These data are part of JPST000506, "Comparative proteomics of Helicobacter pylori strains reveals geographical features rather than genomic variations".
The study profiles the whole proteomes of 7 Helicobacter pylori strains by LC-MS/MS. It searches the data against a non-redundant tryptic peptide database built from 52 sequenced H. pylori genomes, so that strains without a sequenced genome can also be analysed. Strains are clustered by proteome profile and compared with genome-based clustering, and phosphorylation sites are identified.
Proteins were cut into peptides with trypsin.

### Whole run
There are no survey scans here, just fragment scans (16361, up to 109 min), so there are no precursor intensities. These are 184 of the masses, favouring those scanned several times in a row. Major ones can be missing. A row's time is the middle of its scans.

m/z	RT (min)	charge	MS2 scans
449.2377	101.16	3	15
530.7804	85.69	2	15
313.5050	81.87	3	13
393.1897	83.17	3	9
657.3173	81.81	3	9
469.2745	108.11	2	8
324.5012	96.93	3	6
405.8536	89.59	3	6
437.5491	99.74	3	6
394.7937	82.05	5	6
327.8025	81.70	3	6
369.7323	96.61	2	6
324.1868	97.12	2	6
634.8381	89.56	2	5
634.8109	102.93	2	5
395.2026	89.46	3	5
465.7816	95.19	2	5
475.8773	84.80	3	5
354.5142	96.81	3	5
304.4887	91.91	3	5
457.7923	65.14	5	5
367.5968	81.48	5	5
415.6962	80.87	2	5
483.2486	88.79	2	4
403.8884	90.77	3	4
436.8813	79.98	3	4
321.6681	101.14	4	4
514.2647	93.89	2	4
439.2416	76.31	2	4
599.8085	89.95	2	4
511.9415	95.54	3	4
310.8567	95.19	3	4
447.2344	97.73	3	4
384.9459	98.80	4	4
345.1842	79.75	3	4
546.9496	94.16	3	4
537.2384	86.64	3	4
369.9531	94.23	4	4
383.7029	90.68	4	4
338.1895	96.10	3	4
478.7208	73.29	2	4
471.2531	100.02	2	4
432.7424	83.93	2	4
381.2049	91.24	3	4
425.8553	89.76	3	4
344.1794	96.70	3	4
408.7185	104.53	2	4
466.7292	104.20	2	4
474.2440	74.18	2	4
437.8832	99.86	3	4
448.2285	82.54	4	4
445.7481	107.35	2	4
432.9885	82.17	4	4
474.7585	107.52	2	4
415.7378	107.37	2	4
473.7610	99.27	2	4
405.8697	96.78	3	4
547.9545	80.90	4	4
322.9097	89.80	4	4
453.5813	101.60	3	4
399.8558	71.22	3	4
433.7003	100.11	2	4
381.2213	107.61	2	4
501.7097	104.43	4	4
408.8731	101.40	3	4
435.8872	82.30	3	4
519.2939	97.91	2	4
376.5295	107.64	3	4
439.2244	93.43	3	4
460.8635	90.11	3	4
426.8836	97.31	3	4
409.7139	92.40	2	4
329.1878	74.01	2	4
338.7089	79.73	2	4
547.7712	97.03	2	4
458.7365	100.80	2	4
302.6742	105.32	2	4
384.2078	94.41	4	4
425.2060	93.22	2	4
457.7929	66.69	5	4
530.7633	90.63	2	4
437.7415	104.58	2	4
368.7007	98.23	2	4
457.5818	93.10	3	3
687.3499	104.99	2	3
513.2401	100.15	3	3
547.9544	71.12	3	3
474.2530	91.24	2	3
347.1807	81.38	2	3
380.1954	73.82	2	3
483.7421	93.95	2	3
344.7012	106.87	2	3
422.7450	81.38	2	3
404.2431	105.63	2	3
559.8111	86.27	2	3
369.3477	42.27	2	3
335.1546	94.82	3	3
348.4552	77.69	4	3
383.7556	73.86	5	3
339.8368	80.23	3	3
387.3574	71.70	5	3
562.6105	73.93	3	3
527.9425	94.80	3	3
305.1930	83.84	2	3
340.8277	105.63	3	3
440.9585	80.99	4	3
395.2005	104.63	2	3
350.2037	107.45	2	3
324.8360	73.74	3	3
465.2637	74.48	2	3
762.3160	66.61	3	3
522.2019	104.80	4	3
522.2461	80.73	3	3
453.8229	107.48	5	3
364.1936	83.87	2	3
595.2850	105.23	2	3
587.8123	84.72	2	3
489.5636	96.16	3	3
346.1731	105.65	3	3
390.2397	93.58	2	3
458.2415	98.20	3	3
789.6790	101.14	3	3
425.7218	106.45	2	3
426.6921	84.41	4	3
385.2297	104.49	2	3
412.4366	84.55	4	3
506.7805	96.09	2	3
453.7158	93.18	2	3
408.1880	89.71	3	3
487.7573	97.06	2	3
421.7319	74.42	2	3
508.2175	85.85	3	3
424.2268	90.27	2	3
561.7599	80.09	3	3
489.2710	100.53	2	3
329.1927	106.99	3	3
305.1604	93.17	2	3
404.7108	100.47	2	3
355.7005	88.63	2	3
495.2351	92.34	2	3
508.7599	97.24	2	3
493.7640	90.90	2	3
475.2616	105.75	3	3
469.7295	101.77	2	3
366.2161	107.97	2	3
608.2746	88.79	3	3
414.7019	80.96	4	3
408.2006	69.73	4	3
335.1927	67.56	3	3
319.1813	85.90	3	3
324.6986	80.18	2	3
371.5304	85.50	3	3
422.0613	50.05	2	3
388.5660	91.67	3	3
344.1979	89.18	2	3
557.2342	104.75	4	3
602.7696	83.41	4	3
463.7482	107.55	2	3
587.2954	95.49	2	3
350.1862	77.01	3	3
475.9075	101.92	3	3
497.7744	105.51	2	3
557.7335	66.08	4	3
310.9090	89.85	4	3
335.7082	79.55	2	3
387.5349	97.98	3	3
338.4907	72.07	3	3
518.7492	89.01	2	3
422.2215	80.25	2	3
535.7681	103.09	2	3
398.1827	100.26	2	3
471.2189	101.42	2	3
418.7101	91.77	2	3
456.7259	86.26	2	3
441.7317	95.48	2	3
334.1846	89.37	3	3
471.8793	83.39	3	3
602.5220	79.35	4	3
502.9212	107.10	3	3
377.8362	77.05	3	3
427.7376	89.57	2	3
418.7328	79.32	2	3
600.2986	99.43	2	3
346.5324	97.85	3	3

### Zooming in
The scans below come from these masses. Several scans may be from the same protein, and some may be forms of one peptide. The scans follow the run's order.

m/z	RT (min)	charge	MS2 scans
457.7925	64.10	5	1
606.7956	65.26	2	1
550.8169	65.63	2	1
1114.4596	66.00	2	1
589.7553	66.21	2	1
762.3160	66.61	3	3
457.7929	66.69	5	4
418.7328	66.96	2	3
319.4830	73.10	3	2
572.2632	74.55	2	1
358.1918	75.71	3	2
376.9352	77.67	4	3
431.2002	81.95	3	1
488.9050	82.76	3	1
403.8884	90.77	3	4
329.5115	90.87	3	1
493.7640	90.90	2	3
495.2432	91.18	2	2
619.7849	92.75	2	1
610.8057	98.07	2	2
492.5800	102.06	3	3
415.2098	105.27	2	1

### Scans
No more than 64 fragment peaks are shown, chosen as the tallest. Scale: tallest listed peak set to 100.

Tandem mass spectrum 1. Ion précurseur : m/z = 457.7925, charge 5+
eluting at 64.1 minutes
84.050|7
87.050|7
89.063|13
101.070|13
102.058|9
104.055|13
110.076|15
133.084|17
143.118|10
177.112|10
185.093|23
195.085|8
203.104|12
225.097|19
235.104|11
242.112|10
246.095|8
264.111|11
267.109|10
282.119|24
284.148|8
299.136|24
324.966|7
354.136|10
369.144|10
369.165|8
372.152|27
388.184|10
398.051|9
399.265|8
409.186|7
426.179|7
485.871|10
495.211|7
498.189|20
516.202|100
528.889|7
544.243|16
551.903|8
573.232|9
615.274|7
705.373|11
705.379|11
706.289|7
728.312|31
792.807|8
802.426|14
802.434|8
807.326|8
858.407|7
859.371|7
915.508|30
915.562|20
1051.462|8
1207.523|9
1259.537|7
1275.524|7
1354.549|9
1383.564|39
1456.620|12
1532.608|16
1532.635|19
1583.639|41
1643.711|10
Leading candidate: no reliable match

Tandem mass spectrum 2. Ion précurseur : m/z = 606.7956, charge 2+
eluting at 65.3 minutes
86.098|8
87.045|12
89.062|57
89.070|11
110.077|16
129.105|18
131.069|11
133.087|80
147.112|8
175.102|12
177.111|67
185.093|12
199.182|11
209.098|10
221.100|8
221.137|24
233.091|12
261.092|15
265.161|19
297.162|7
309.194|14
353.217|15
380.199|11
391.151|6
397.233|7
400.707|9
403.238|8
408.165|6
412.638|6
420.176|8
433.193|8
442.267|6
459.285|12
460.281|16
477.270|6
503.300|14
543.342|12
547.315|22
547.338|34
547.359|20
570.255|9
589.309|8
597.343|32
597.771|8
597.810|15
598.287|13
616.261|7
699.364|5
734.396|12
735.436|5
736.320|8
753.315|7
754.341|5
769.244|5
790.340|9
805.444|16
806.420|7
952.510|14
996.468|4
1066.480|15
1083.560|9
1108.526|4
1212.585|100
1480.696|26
Leading candidate: EMFAHHGK[Carbamidomethyl]AK
Confidence in the match: 70%
Lower-ranked matches: nothing close
Protein: Urease subunit beta (ureB, P69996), if the peptide is right
Fragment ions: 597.343 [y5]; 460.281 [y4]; 805.444 [y7]; 261.092 [b2]; 1066.480 [b9]; 952.510 [y8]; 598.287 [p-NH3++]; 233.091 [a2]; 734.396 [y6]; 1083.560 [y9]; 147.112 [y1]; 616.261 [b5]; 753.315 [b6]; 408.165 [b3]

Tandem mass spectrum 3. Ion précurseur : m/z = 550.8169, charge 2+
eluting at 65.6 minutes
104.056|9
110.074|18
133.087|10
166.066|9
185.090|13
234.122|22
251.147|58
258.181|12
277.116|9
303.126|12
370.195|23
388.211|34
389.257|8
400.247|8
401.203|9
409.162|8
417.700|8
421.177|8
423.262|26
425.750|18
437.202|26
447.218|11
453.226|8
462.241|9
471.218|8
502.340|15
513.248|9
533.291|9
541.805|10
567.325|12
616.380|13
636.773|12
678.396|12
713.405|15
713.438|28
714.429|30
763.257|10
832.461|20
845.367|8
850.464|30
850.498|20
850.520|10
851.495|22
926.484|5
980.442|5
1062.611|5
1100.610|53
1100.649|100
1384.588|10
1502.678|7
Leading candidate: IHHPNLNKK
Confidence in the match: 98%
Lower-ranked matches: nothing close
Protein: Peptide ABC transporter ATP-binding protein (BIZ48_00915, A0A1Q9JBD3)
Fragment ions: 251.147 [b2]; 388.211 [b3]; 713.438 [y6]; 370.195 [b3-H2O]; 851.495 [y7 iso1]; 850.498 [y7]; 110.074 [H immonium]; 425.750 [y7++]; 502.340 [y4]; 616.380 [y5]; 258.181 [y2-NH3]; 567.325 [internal-PNLNK]; 541.805 [p-H2O++]; 389.257 [y3]

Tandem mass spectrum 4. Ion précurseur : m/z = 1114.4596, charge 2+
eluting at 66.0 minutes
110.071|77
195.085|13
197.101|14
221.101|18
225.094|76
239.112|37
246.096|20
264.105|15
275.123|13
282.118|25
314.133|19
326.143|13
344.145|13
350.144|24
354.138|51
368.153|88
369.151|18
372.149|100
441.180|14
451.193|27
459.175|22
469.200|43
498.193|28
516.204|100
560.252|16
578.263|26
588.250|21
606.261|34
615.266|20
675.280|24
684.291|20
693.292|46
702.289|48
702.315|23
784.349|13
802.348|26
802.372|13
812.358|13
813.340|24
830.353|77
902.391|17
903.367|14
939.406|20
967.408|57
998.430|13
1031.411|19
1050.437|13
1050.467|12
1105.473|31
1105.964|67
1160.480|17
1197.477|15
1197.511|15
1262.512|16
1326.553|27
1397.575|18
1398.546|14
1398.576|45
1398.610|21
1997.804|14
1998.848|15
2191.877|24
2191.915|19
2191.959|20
Leading candidate: TEHTHSHHTEEAESVGSHSE
Confidence in the match: 99%
Lower-ranked matches: nothing close
Protein: Small ribosomal subunit protein bS6 (rpsF, P56013)
Fragment ions: 516.204 [y5]; 372.149 [y3]; 368.153 [b3]; 110.071 [H immonium]; 830.353 [b7]; 1105.964 [p-NH3++]; 967.408 [b8]; 354.138 [y3-H2O]; 693.292 [b6]; 1398.576 [y13]; 469.200 [b4]; 239.112 [internal-HT]; 606.261 [b5]; 1105.473 [p-H2O++]; 498.193 [y5-H2O]; 1326.553 [b11]; 451.193 [b4-H2O]; 578.263 [a5]; 282.118 [internal-GSH]; 675.280 [b6-H2O]; 813.340 [y8-H2O]; 350.144 [b3-H2O]; 702.315 [y7]; 459.175 [y4]; 588.250 [b5-H2O]; 684.291 [y7-H2O]; 615.266 [y6]; 1031.411 [y10]; 369.151 [internal-GSHS]; 1397.575 [b12]; 221.101 [internal-HT-H2O]; 902.391 [y9]; 1160.480 [y11]; 1197.511 [b10]; 264.105 [internal-GSH-H2O]; 441.180 [y4-H2O]; 1997.804 [y18]; 812.358 [b7-H2O]; 275.123 [internal-HH]; 1050.437 [b9-H2O]; 326.143 [internal-THS]

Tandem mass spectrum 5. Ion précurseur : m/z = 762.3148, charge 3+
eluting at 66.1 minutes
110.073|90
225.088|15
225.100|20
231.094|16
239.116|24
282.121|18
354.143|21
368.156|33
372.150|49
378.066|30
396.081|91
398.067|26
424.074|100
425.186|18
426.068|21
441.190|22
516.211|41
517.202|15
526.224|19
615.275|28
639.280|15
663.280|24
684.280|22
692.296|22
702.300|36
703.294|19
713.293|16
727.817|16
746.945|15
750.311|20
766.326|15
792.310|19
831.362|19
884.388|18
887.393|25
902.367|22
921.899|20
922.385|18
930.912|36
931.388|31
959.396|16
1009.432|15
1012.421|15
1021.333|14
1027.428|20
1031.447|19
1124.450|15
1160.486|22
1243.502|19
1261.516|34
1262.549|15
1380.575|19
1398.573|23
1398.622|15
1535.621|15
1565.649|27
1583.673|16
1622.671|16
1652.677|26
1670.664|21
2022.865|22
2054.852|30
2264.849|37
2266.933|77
Leading candidate: TEHTH[Carbamidomethyl]SHHTEEAESVGSHSE
Confidence in the match: 45%
Lower-ranked matches: TEH[Carbamidomethyl]THSHHTEEAESVGSHSE - 10%
The doubt is over which residue is modified.
Protein: Small ribosomal subunit protein bS6 (rpsF, P56013), if the peptide is right
Fragment ions under the best match: 110.073 [H immonium]; 372.150 [y3]; 516.211 [y5]; 702.300 [y7]; 1261.516 [y12]; 368.156 [b3]; 2054.852 [y18]; 615.275 [y6]; 1565.649 [b13-H2O]; 1652.677 [b14-H2O]; 887.393 [b7]; 239.116 [internal-HT]; 663.280 [b5]; 1398.573 [y13]; 692.296 [b11++]; 902.367 [y9]; 1160.486 [y11]; 1670.664 [b14]; 354.143 [y3-H2O]; 750.311 [b6]; 225.100 [internal-SH]; 831.362 [y8]; 1243.502 [y12-H2O]; 1031.447 [y10]; 1380.575 [y13-H2O]; 884.388 [y9-H2O]; 282.121 [internal-H[Carbamidomethyl]S]; 959.396 [y17++]; 1583.673 [b13]; 231.094 [b2]; 1622.671 [y15]; 727.817 [b12++]; 1535.621 [y14]

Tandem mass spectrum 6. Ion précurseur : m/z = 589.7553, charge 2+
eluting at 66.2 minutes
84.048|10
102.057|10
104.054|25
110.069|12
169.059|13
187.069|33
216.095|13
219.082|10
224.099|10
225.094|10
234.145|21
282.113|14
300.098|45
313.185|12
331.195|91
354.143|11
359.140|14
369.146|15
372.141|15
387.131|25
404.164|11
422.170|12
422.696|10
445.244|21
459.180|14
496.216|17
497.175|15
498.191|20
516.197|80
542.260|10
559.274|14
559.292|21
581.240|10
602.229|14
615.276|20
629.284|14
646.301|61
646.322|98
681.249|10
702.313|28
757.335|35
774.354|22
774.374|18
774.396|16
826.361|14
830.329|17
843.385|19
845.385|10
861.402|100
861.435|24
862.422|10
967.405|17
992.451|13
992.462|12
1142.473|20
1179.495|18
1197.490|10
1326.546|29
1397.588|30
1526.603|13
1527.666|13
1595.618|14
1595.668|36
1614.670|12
Leading candidate: EGMSQSNNPSK
Confidence in the match: 99%
Lower-ranked matches: nothing close
Protein: Urease subunit beta (ureB, P69996)
Fragment ions: 861.402 [y8]; 646.322 [y6]; 331.195 [y3]; 300.098 [b3-H2O]; 757.335 [y7-NH3]; 187.069 [b2]; 104.054 [M immonium]; 387.131 [b4-H2O]; 559.292 [y5]; 234.145 [y2]; 445.244 [y4]; 843.385 [y8-H2O]; 774.374 [y7]; 602.229 [b6-H2O]; 629.284 [y6-NH3]; 992.451 [y9]; 169.059 [b2-H2O]; 313.185 [y3-H2O]; 102.057 [a1]; 542.260 [y5-NH3]; 581.240 [p-NH3++]; 422.696 [y8-NH3++]

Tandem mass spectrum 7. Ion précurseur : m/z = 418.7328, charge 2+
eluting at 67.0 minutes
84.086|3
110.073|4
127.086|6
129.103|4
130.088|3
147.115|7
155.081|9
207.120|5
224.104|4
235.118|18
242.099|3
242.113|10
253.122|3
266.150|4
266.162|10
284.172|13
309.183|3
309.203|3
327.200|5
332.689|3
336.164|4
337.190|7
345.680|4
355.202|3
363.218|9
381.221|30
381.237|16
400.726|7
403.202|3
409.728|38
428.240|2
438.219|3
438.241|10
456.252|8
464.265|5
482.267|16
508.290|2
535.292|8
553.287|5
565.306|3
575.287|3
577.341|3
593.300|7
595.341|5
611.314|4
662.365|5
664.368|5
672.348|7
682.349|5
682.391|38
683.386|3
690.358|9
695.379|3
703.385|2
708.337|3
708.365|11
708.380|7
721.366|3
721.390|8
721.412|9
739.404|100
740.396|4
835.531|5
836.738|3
Leading candidate: PGSITPHK
Confidence in the match: 99%
Lower-ranked matches: nothing close
Protein: Elongation factor Tu (tuf, P56003)
Fragment ions: 739.404 [y7]; 409.728 [p-H2O++]; 682.391 [y6]; 381.221 [y3]; 235.118 [internal-PH]; 482.267 [y4]; 284.172 [y2]; 266.162 [y2-H2O]; 438.241 [b5-H2O]; 242.113 [b3]; 690.358 [b7]; 155.081 [b2]; 721.390 [y7-H2O]; 456.252 [b5]; 535.292 [b6-H2O]; 672.348 [b7-H2O]; 147.115 [y1]; 337.190 [b4-H2O]; 127.086 [a2]; 327.200 [a4]; 664.368 [y6-H2O]; 464.265 [y4-H2O]; 662.365 [a7]; 224.104 [b3-H2O]; 110.073 [H immonium]; 129.103 [y1-H2O]; 336.164 [internal-TPH]; 345.680 [b7++]; 130.088 [y1-NH3]; 355.202 [b4]; 577.341 [y5-H2O]; 332.689 [y6-H2O++]

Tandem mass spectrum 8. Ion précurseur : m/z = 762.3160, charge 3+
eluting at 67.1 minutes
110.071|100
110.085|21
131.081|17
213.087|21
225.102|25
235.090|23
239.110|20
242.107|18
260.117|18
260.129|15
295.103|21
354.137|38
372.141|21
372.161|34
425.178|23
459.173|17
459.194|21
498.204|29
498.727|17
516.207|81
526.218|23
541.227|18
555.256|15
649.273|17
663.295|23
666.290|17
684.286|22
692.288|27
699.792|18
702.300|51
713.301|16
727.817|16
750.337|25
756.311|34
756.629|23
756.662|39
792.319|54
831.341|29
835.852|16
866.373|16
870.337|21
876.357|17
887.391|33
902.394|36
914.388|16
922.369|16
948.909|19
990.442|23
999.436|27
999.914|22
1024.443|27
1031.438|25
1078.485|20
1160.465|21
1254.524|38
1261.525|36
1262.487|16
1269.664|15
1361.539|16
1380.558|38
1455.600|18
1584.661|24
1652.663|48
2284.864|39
Leading candidate: [Carbamidomethyl]-TEHTHSHHTEEAESVGSHSE
Confidence in the match: 35%
Lower-ranked matches: TEH[Carbamidomethyl]THSHHTEEAESVGSHSE - 30%; TE[Carbamidomethyl]HTHSHHTEEAESVGSHSE - 5%
The doubt is over which residue is modified.
Protein: Small ribosomal subunit protein bS6 (rpsF, P56013), if the peptide is right
Fragment ions under the best match: 110.071 [H immonium]; 516.207 [y5]; 792.319 [b13++]; 702.300 [y7]; 1652.663 [b14-H2O]; 1254.524 [b10]; 354.137 [y3-H2O]; 1380.558 [y13-H2O]; 1261.525 [y12]; 902.394 [y9]; 756.311 [p-H2O+++]; 887.391 [b7]; 498.204 [y5-H2O]; 831.341 [y8]; 692.288 [b11++]; 1024.443 [b8]; 999.436 [y18++]; 1031.438 [y10]; 425.178 [b3]; 526.218 [b4]; 235.090 [y2]; 663.295 [b5]; 684.286 [y7-H2O]; 1160.465 [y11]; 699.792 [y13++]; 131.081 [a1]; 459.173 [internal-EEAE]; 876.357 [b15-H2O++]; 727.817 [b12++]; 835.852 [b14++]; 260.129 [a2]

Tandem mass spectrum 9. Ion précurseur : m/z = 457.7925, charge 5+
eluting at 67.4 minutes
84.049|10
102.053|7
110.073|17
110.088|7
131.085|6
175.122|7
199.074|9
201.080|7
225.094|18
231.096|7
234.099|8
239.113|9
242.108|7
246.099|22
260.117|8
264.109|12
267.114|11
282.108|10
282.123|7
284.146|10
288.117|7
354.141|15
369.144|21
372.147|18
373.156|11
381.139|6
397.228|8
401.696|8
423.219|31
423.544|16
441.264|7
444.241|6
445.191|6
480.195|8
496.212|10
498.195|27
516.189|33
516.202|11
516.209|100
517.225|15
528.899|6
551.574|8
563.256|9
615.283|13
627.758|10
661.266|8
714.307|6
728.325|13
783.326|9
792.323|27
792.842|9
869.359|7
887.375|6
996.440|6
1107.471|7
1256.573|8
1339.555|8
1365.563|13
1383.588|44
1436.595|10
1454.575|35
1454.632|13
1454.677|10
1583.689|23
Leading candidate: TEHTHSH[Carbamidomethyl]HTEEAESVGSHSE
Confidence in the match: 10%
Lower-ranked matches: TEHTH[Carbamidomethyl]SHHTEEAESVGSHSE - 10%; TEH[Carbamidomethyl]THSHHTEEAESVGSHSE - 10%; [Carbamidomethyl]-TEHTHSHHTEEAESVGSHSE - 5%
The doubt is over which residue is modified.
Protein: Small ribosomal subunit protein bS6 (rpsF, P56013), if the peptide is right
Fragment ions under the best match: 516.209 [y10++]; 1383.588 [b11]; 498.195 [y5-H2O]; 792.323 [b13++]; 372.147 [y3]; 110.073 [H immonium]; 354.141 [y3-H2O]; 1365.563 [b11-H2O]; 615.283 [y6]; 1454.632 [b12]; 516.202 [y5]; 1436.595 [b12-H2O]; 627.758 [b10++]; 239.113 [internal-HT]; 783.326 [b13-H2O++]; 102.053 [E immonium]; 288.117 [internal-AES]; 1107.471 [b9-H2O]; 869.359 [b7-H2O]; 231.096 [b2]; 887.375 [b7]

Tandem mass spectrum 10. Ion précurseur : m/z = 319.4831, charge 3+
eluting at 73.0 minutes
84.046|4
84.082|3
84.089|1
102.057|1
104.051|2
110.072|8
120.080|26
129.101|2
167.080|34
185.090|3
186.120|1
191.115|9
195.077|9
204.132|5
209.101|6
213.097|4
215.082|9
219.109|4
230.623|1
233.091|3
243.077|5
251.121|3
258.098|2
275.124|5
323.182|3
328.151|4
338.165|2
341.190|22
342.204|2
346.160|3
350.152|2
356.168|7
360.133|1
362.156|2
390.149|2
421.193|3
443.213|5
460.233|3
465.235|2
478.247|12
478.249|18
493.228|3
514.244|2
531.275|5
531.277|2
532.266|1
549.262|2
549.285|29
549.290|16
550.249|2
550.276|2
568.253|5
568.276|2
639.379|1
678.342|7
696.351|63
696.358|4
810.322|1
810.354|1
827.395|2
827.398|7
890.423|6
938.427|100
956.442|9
Leading candidate: EMFAHHGK
Confidence in the match: 99%
Lower-ranked matches: nothing close
Protein: Urease subunit beta (ureB, P69996)
Fragment ions: 120.080 [F immonium]; 341.190 [y3]; 478.249 [y4]; 549.290 [y5]; 110.072 [H immonium]; 827.398 [y7]; 356.168 [internal-FAH]; 243.077 [b2-H2O]; 204.132 [y2]; 696.358 [y6]; 346.160 [internal-AHH]; 233.091 [a2]; 323.182 [y3-H2O]; 493.228 [internal-FAHH]; 350.152 [internal-MFA]; 390.149 [b3-H2O]; 129.101 [y1-H2O]; 104.051 [M immonium]; 532.266 [y5-NH3]; 810.354 [y7-NH3]; 102.057 [a1]; 810.322 [b7]

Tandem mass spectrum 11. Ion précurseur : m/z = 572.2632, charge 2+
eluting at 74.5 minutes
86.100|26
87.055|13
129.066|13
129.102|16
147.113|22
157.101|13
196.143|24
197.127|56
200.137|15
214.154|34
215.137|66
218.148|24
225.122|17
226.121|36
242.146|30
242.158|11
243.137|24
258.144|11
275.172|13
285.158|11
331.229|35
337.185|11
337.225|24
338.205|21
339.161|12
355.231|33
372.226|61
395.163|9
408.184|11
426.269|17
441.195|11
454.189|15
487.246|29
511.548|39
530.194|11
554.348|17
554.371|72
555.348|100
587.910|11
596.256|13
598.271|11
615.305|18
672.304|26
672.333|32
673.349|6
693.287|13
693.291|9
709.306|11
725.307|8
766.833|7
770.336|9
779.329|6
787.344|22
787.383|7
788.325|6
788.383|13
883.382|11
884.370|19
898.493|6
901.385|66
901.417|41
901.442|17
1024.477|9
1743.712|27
Leading candidate: EINDGQDPQK
Confidence in the match: 99%
Lower-ranked matches: nothing close
Protein: Sodium:calcium antiporter (AM496_07515, A0ABD4B3S0)
Fragment ions: 215.137 [a2]; 372.226 [y3]; 901.417 [y8]; 672.333 [y6]; 487.246 [y4]; 243.137 [b2]; 787.344 [y7]; 147.113 [y1]; 884.370 [y8-NH3]; 615.305 [y5]; 225.122 [b2-H2O]; 129.102 [y1-H2O]; 454.189 [b4-H2O]; 87.055 [N immonium]; 275.172 [y2]; 339.161 [b3-H2O]; 883.382 [y8-H2O]; 258.144 [y2-NH3]; 770.336 [y7-NH3]

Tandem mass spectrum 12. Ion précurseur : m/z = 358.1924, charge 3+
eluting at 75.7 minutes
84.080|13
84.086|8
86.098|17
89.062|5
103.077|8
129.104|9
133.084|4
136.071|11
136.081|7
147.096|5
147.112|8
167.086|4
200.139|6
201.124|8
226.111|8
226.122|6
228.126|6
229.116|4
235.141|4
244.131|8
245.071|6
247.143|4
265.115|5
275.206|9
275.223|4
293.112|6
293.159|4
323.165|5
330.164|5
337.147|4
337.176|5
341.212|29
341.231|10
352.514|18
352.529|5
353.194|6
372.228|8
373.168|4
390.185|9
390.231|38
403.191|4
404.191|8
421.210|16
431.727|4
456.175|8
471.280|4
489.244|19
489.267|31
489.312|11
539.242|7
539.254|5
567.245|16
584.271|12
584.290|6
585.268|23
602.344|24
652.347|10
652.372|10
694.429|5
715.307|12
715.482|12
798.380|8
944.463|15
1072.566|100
Leading candidate: KYEYVDKK
Confidence in the match: 99%
Lower-ranked matches: nothing close
Protein: Bifunctional metallophosphatase/5'-nucleotidase (F7218_01840, A0A7K1NYW2)
Fragment ions: 1072.566 [p]; 390.231 [y3]; 352.514 [p-NH3+++]; 567.245 [b4-NH3]; 421.210 [b3]; 944.463 [y7]; 84.080 [K-NH3 immonium]; 584.271 [b4]; 489.312 [y4]; 652.372 [y5]; 275.206 [y2]; 798.380 [b6]; 372.228 [y3-H2O]; 456.175 [internal-YEY]; 147.112 [y1]; 403.191 [b3-H2O]

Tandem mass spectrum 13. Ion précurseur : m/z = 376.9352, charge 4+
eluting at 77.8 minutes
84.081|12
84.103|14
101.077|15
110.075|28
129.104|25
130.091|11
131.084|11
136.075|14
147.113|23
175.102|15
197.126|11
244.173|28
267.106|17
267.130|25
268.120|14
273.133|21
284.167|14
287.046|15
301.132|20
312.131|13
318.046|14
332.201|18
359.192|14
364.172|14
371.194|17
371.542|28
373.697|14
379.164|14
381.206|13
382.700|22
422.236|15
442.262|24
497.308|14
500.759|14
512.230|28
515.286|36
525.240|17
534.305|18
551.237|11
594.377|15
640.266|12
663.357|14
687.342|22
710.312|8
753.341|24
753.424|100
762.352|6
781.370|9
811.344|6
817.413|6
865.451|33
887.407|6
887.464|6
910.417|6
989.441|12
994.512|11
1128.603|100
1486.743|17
Leading candidate: HYPNQTTELHHK
Confidence in the match: 98%
Lower-ranked matches: nothing close
Protein: Endonuclease III (pdg, A0AAD1DBK6)
Fragment ions: 865.451 [y7]; 512.230 [b4]; 129.104 [y1-H2O]; 147.113 [y1]; 382.700 [y6++]; 273.133 [a2]; 301.132 [b2]; 534.305 [y4]; 136.075 [Y immonium]; 663.357 [y5]; 284.167 [y2]; 373.697 [y6-H2O++]; 312.131 [b5-NH3++]; 84.081 [K-NH3 immonium]

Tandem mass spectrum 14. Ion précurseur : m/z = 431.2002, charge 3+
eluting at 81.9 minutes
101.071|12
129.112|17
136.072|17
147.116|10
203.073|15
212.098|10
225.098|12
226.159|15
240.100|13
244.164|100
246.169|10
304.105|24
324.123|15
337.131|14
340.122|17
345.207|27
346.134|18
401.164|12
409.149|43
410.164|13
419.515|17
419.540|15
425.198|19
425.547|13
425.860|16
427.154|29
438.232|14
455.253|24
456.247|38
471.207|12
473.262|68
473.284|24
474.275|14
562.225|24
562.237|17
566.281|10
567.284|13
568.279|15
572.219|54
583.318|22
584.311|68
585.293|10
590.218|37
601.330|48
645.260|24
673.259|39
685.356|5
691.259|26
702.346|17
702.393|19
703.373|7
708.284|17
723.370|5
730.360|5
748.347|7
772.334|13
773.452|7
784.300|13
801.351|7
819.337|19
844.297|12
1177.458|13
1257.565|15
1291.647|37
Leading candidate: DSHSYTQQTPK
Confidence in the match: 99%
Lower-ranked matches: nothing close
Protein: Prokaryotic metallothionein family protein (F7218_01405, A0A7K1NYS0)
Fragment ions: 244.164 [y2]; 473.262 [y4]; 584.311 [y5-NH3]; 601.330 [y5]; 409.149 [b4-H2O]; 673.259 [b6-H2O]; 456.247 [y4-NH3]; 590.218 [b5]; 427.154 [b4]; 345.207 [y3]; 691.259 [b6]; 455.253 [y4-H2O]; 562.225 [a5]; 583.318 [y5-H2O]; 425.198 [p-H2O+++]; 819.337 [b7]; 346.134 [b6++]; 340.122 [b3]; 136.072 [Y immonium]; 337.131 [b6-H2O++]; 410.164 [b7++]; 101.071 [Q immonium]; 225.098 [internal-SH]; 401.164 [b7-H2O++]; 147.116 [y1]; 685.356 [y6-NH3]

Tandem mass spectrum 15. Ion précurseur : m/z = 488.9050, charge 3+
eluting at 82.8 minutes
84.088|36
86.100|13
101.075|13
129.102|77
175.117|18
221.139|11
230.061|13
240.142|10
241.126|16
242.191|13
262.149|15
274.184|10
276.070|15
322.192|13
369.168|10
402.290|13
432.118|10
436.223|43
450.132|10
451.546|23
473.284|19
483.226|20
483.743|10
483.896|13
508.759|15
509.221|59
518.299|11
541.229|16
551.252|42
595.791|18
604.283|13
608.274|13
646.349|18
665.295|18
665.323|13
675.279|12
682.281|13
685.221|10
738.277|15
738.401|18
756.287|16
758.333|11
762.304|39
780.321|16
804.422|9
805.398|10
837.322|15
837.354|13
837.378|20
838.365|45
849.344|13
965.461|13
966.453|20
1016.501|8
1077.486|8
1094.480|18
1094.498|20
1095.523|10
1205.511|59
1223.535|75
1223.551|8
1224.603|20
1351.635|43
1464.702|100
Leading candidate: LKEEKGDNDNFR
Confidence in the match: 99%
Lower-ranked matches: nothing close
Protein: Urease subunit beta (ureB, P69996)
Fragment ions: 1464.702 [p]; 1223.535 [y10]; 1205.511 [y10-H2O]; 436.223 [y3]; 1351.635 [y11]; 551.252 [y4]; 762.304 [y6-H2O]; 483.226 [y8++]; 1094.480 [y9]; 175.117 [y1]; 665.295 [y5]; 780.321 [y6]; 242.191 [b2]; 322.192 [y2]; 837.354 [y7]; 965.461 [y8]
Apparently also in the isolation window: C[Carbamidomethyl]DSSPDSAEDVRK [z=3] - 450.132 [b4]; 646.349 [y5]; 804.422 [y7]; 1016.501 [y9]

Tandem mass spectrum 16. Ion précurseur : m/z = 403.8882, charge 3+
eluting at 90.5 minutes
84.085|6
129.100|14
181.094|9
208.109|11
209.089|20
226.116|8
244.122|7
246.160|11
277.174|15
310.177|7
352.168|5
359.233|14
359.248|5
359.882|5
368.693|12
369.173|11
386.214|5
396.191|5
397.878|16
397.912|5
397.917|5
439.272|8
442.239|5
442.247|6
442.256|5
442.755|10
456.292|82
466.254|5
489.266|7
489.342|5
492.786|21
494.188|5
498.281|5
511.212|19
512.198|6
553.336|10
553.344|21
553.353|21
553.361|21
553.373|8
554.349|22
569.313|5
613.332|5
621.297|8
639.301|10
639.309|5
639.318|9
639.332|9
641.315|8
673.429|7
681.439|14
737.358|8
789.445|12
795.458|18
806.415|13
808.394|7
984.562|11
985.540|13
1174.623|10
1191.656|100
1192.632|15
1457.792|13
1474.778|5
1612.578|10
Leading candidate: QPTSDKPPIAR
Confidence in the match: 99%
Lower-ranked matches: nothing close
Protein: tRNA 2-thiocytidine(32) synthetase TtcA (B0X69_00150, A0A4Y4XCN1)
Fragment ions: 456.292 [y4]; 492.786 [y9++]; 553.344 [y5]; 209.089 [b2-NH3]; 511.212 [b5-H2O]; 277.174 [y5++]; 681.439 [y6]; 359.233 [y3]; 208.109 [b2-H2O]; 984.562 [y9]; 369.173 [b7-NH3++]; 246.160 [y2]; 439.272 [y4-NH3]; 737.358 [b7-NH3]; 226.116 [b2]; 512.198 [b5-NH3]; 442.256 [y8++]; 639.309 [b6-H2O]; 396.191 [b4-H2O]

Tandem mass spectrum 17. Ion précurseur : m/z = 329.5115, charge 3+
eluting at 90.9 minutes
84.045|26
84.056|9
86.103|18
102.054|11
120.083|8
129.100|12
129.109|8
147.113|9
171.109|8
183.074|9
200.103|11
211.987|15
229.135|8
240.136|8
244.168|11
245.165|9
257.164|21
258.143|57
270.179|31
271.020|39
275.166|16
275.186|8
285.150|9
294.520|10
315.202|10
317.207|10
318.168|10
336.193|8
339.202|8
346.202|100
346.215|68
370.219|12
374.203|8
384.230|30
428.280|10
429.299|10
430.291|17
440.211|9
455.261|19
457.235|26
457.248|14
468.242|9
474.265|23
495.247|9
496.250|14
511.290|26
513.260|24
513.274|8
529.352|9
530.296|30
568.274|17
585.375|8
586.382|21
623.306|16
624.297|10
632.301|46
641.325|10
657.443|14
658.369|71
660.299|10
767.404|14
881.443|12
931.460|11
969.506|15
Leading candidate: VGLNEQAQK
Confidence in the match: 99%
Lower-ranked matches: nothing close
Protein: Ubiquinol cytochrome c oxidoreductase, cytochrome c1 subunit (petC, A0JCI3)
Fragment ions: 346.215 [y3]; 258.143 [y2-NH3]; 270.179 [b3]; 384.230 [b4]; 84.045 [E-H2O immonium]; 457.235 [y4-NH3]; 513.260 [b5]; 474.265 [y4]; 623.306 [b6-H2O]; 275.166 [y2]; 496.250 [b5-NH3]; 129.100 [a2]; 102.054 [E immonium]; 641.325 [b6]; 624.297 [b6-NH3]; 147.113 [y1]; 495.247 [b5-H2O]

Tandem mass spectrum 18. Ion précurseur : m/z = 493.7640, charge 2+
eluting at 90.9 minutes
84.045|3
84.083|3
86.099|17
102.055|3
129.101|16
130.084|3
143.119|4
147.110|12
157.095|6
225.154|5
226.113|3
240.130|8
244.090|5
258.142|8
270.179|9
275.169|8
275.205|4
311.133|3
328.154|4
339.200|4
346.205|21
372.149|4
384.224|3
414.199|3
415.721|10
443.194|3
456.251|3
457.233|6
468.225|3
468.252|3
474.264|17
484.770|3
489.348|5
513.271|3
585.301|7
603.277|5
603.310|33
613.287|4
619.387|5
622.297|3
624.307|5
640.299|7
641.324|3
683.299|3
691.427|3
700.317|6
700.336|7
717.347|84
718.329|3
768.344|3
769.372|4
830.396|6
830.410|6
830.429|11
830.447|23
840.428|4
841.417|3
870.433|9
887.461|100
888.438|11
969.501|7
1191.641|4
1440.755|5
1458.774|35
Same neutral mass as scan 17, at another charge and at about the same time. Shared peaks include scan 17's b3, b4, b5, b6, y2 and y4.
Leading candidate: VGLNEQAQK
Confidence in the match: 99%
Lower-ranked matches: nothing close
Protein: Ubiquinol cytochrome c oxidoreductase, cytochrome c1 subunit (petC, A0JCI3)
Fragment ions: 887.461 [y8]; 717.347 [y6]; 603.310 [y5]; 346.205 [y3]; 474.264 [y4]; 86.099 [L/I immonium]; 129.101 [a2]; 830.429 [y7]; 415.721 [y7++]; 870.433 [y8-NH3]; 270.179 [b3]; 258.142 [y2-NH3]; 275.169 [y2]; 585.301 [y5-H2O]; 457.233 [y4-NH3]; 700.317 [y6-NH3]; 157.095 [b2]; 244.090 [internal-NE]; 624.307 [b6-NH3]; 372.149 [internal-NEQ]; 840.428 [b8]; 641.324 [b6]; 130.084 [y1-NH3]; 84.045 [E-H2O immonium]; 513.271 [b5]; 414.199 [internal-GLNE]; 102.055 [E immonium]; 384.224 [b4]; 484.770 [p-H2O++]

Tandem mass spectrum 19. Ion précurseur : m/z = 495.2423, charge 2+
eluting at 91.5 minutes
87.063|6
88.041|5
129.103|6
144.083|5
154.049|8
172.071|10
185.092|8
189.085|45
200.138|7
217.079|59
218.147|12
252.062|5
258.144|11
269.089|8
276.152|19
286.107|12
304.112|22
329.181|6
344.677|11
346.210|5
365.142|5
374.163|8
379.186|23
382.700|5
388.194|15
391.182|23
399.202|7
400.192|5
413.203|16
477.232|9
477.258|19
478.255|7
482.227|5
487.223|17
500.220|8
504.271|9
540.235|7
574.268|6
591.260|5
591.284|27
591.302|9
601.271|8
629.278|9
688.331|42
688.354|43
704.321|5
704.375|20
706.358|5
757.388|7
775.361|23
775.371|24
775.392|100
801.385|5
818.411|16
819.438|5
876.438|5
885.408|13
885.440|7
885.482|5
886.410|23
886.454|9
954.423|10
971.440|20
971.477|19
Leading candidate: NGNLNMQAK
Confidence in the match: 99%
Lower-ranked matches: nothing close
Protein: CAG pathogenicity island protein 12 (cagT, P97245)
Fragment ions: 591.284 [y5]; 704.375 [y6]; 477.258 [y4]; 818.411 [y7]; 218.147 [y2]; 172.071 [b2]; 269.089 [b3-NH3]; 399.202 [b4]; 200.138 [y2-H2O]; 129.103 [y1-H2O]; 329.181 [y3-NH3]; 574.268 [y5-NH3]; 801.385 [y7-NH3]; 346.210 [y3]

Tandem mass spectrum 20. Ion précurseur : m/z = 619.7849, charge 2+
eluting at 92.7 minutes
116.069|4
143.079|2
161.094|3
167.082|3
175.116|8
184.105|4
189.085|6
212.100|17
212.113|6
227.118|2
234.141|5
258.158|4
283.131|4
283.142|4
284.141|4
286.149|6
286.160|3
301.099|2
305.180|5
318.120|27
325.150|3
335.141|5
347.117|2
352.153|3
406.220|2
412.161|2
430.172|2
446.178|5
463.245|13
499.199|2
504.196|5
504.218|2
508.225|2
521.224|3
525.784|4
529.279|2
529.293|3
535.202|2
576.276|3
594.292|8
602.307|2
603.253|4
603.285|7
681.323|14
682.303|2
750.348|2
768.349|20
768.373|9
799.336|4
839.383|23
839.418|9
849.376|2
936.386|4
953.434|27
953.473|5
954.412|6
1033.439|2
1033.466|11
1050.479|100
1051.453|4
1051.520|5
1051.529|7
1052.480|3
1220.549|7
Leading candidate: [Carbamidomethyl]-SAPSASSMGTASK
Confidence in the match: 75%
Lower-ranked matches: nothing close
Protein: UPF0323 lipoprotein jhp_0217 (jhp_0217, Q9ZMK2), if the peptide is right
Fragment ions: 839.383 [y9]; 768.349 [y8]; 681.323 [y7]; 463.245 [y5]; 594.292 [y6]; 305.180 [y3]; 234.141 [y2]; 576.276 [y6-H2O]; 750.348 [y8-H2O]; 406.220 [y4]

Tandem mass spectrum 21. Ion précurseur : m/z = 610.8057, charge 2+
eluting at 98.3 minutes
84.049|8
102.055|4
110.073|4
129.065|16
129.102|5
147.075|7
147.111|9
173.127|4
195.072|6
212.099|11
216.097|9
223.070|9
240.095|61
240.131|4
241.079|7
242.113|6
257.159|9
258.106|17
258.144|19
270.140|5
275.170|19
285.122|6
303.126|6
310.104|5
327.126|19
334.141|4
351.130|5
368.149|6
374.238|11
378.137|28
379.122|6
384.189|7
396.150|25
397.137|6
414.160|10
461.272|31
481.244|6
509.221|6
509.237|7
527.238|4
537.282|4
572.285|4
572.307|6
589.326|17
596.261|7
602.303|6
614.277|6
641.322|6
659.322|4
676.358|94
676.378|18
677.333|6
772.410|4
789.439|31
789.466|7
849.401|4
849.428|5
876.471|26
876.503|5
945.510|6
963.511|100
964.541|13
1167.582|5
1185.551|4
Leading candidate: EQSSLSQSVQK
Confidence in the match: 99%
Lower-ranked matches: nothing close
Protein: UPF0323 lipoprotein jhp_0217 (jhp_0217, Q9ZMK2) (or a close relative)
Fragment ions: 963.511 [y9]; 676.358 [y6]; 240.095 [b2-H2O]; 461.272 [y4]; 789.439 [y7]; 876.471 [y8]; 275.170 [y2]; 258.144 [y2-NH3]; 327.126 [b3-H2O]; 258.106 [b2]; 589.326 [y5]; 374.238 [y3]; 414.160 [b4-H2O]; 257.159 [y2-H2O]; 147.111 [y1]; 216.097 [internal-QS]; 241.079 [b2-NH3]; 303.126 [internal-QSS]; 614.277 [b6-H2O]; 572.307 [y5-NH3]; 129.102 [y1-H2O]; 537.282 [y10-H2O++]; 102.055 [a1]; 527.238 [b5-H2O]; 772.410 [y7-NH3]

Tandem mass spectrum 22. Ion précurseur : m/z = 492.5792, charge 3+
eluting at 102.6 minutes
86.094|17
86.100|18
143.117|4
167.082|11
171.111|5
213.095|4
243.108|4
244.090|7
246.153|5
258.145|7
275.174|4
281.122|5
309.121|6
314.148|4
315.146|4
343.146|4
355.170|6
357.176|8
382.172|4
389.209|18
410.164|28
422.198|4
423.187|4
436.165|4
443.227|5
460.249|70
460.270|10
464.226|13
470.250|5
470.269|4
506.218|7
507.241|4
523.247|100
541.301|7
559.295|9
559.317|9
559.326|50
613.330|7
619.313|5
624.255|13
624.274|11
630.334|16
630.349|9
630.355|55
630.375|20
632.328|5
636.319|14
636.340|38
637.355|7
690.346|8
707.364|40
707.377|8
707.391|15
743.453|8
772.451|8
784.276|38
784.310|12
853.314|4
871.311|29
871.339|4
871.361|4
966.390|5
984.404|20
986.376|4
Leading candidate: no peptide assigned

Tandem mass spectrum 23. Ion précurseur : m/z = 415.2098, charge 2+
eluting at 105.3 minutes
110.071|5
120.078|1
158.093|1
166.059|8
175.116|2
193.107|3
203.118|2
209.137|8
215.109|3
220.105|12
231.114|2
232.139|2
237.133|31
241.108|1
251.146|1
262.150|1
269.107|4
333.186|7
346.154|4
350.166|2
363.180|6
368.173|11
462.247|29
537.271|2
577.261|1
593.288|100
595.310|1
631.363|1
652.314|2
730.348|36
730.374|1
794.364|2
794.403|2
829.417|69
Leading candidate: VHMVMGR
Confidence in the match: 99%
Lower-ranked matches: nothing close
Protein: Outer membrane beta-barrel protein HofC (hofC, A0A0T6M6C4)
Fragment ions: 593.288 [y5]; 829.417 [p]; 730.348 [y6]; 237.133 [b2]; 462.247 [y4]; 368.173 [b3]; 209.137 [a2]; 363.180 [y3]; 110.071 [H immonium]; 346.154 [y3-NH3]; 269.107 [internal-HM]; 231.114 [internal-MV]; 232.139 [y2]; 175.116 [y1]; 350.166 [b3-H2O]; 158.093 [y1-NH3]; 241.108 [internal-HM-CO]

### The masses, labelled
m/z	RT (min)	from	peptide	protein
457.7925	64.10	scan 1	not assigned	-
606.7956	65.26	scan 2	EMFAHHGK[Carbamidomethyl]AK (uncertain)	ureB, if the peptide is right
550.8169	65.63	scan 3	IHHPNLNKK	Peptide ABC transporter ATP-binding protein (A0A1Q9JBD3)
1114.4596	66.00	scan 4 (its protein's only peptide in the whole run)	TEHTHSHHTEEAESVGSHSE	rpsF (rests on one peptide)
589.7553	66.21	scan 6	EGMSQSNNPSK	ureB
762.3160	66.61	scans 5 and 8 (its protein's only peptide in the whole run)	TEHTH[Carbamidomethyl]SHHTEEAESVGSHSE (only a guess)	rpsF, if the peptide is right (rests on one peptide)
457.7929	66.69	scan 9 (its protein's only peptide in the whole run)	TEHTHSH[Carbamidomethyl]HTEEAESVGSHSE (only a guess)	rpsF, if the peptide is right (rests on one peptide)
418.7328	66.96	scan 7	PGSITPHK	tuf
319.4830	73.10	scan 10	EMFAHHGK	ureB
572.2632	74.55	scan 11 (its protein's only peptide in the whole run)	EINDGQDPQK	Sodium:calcium antiporter (A0ABD4B3S0) (rests on one peptide)
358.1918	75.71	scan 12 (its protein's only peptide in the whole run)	KYEYVDKK	Bifunctional metallophosphatase/5'-nucleotidase (A0A7K1NYW2) (rests on one peptide)
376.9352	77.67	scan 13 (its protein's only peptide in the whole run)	HYPNQTTELHHK	pdg (rests on one peptide)
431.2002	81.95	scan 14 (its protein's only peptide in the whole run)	DSHSYTQQTPK	Prokaryotic metallothionein family protein (A0A7K1NYS0) (rests on one peptide)
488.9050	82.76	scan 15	LKEEKGDNDNFR	ureB
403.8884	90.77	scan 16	QPTSDKPPIAR	tRNA 2-thiocytidine(32) synthetase TtcA (A0A4Y4XCN1)
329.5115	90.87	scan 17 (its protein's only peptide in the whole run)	VGLNEQAQK	petC (rests on one peptide)
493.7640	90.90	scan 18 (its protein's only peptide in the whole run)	VGLNEQAQK	petC (rests on one peptide)
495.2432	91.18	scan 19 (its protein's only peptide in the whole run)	NGNLNMQAK	cagT (rests on one peptide)
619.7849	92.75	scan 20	[Carbamidomethyl]-SAPSASSMGTASK (uncertain)	jhp_0217, if the peptide is right
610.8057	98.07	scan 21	EQSSLSQSVQK	jhp_0217 (or a close relative)
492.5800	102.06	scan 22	not assigned	-
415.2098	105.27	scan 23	VHMVMGR	hofC

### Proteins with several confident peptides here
- Scans 6, 10 and 15: 3 peptides of Urease subunit beta (ureB, P69996). These scans cover residues 53-63, 390-401 and 477-484 of its 569 residues. Scan 2 may belong here too.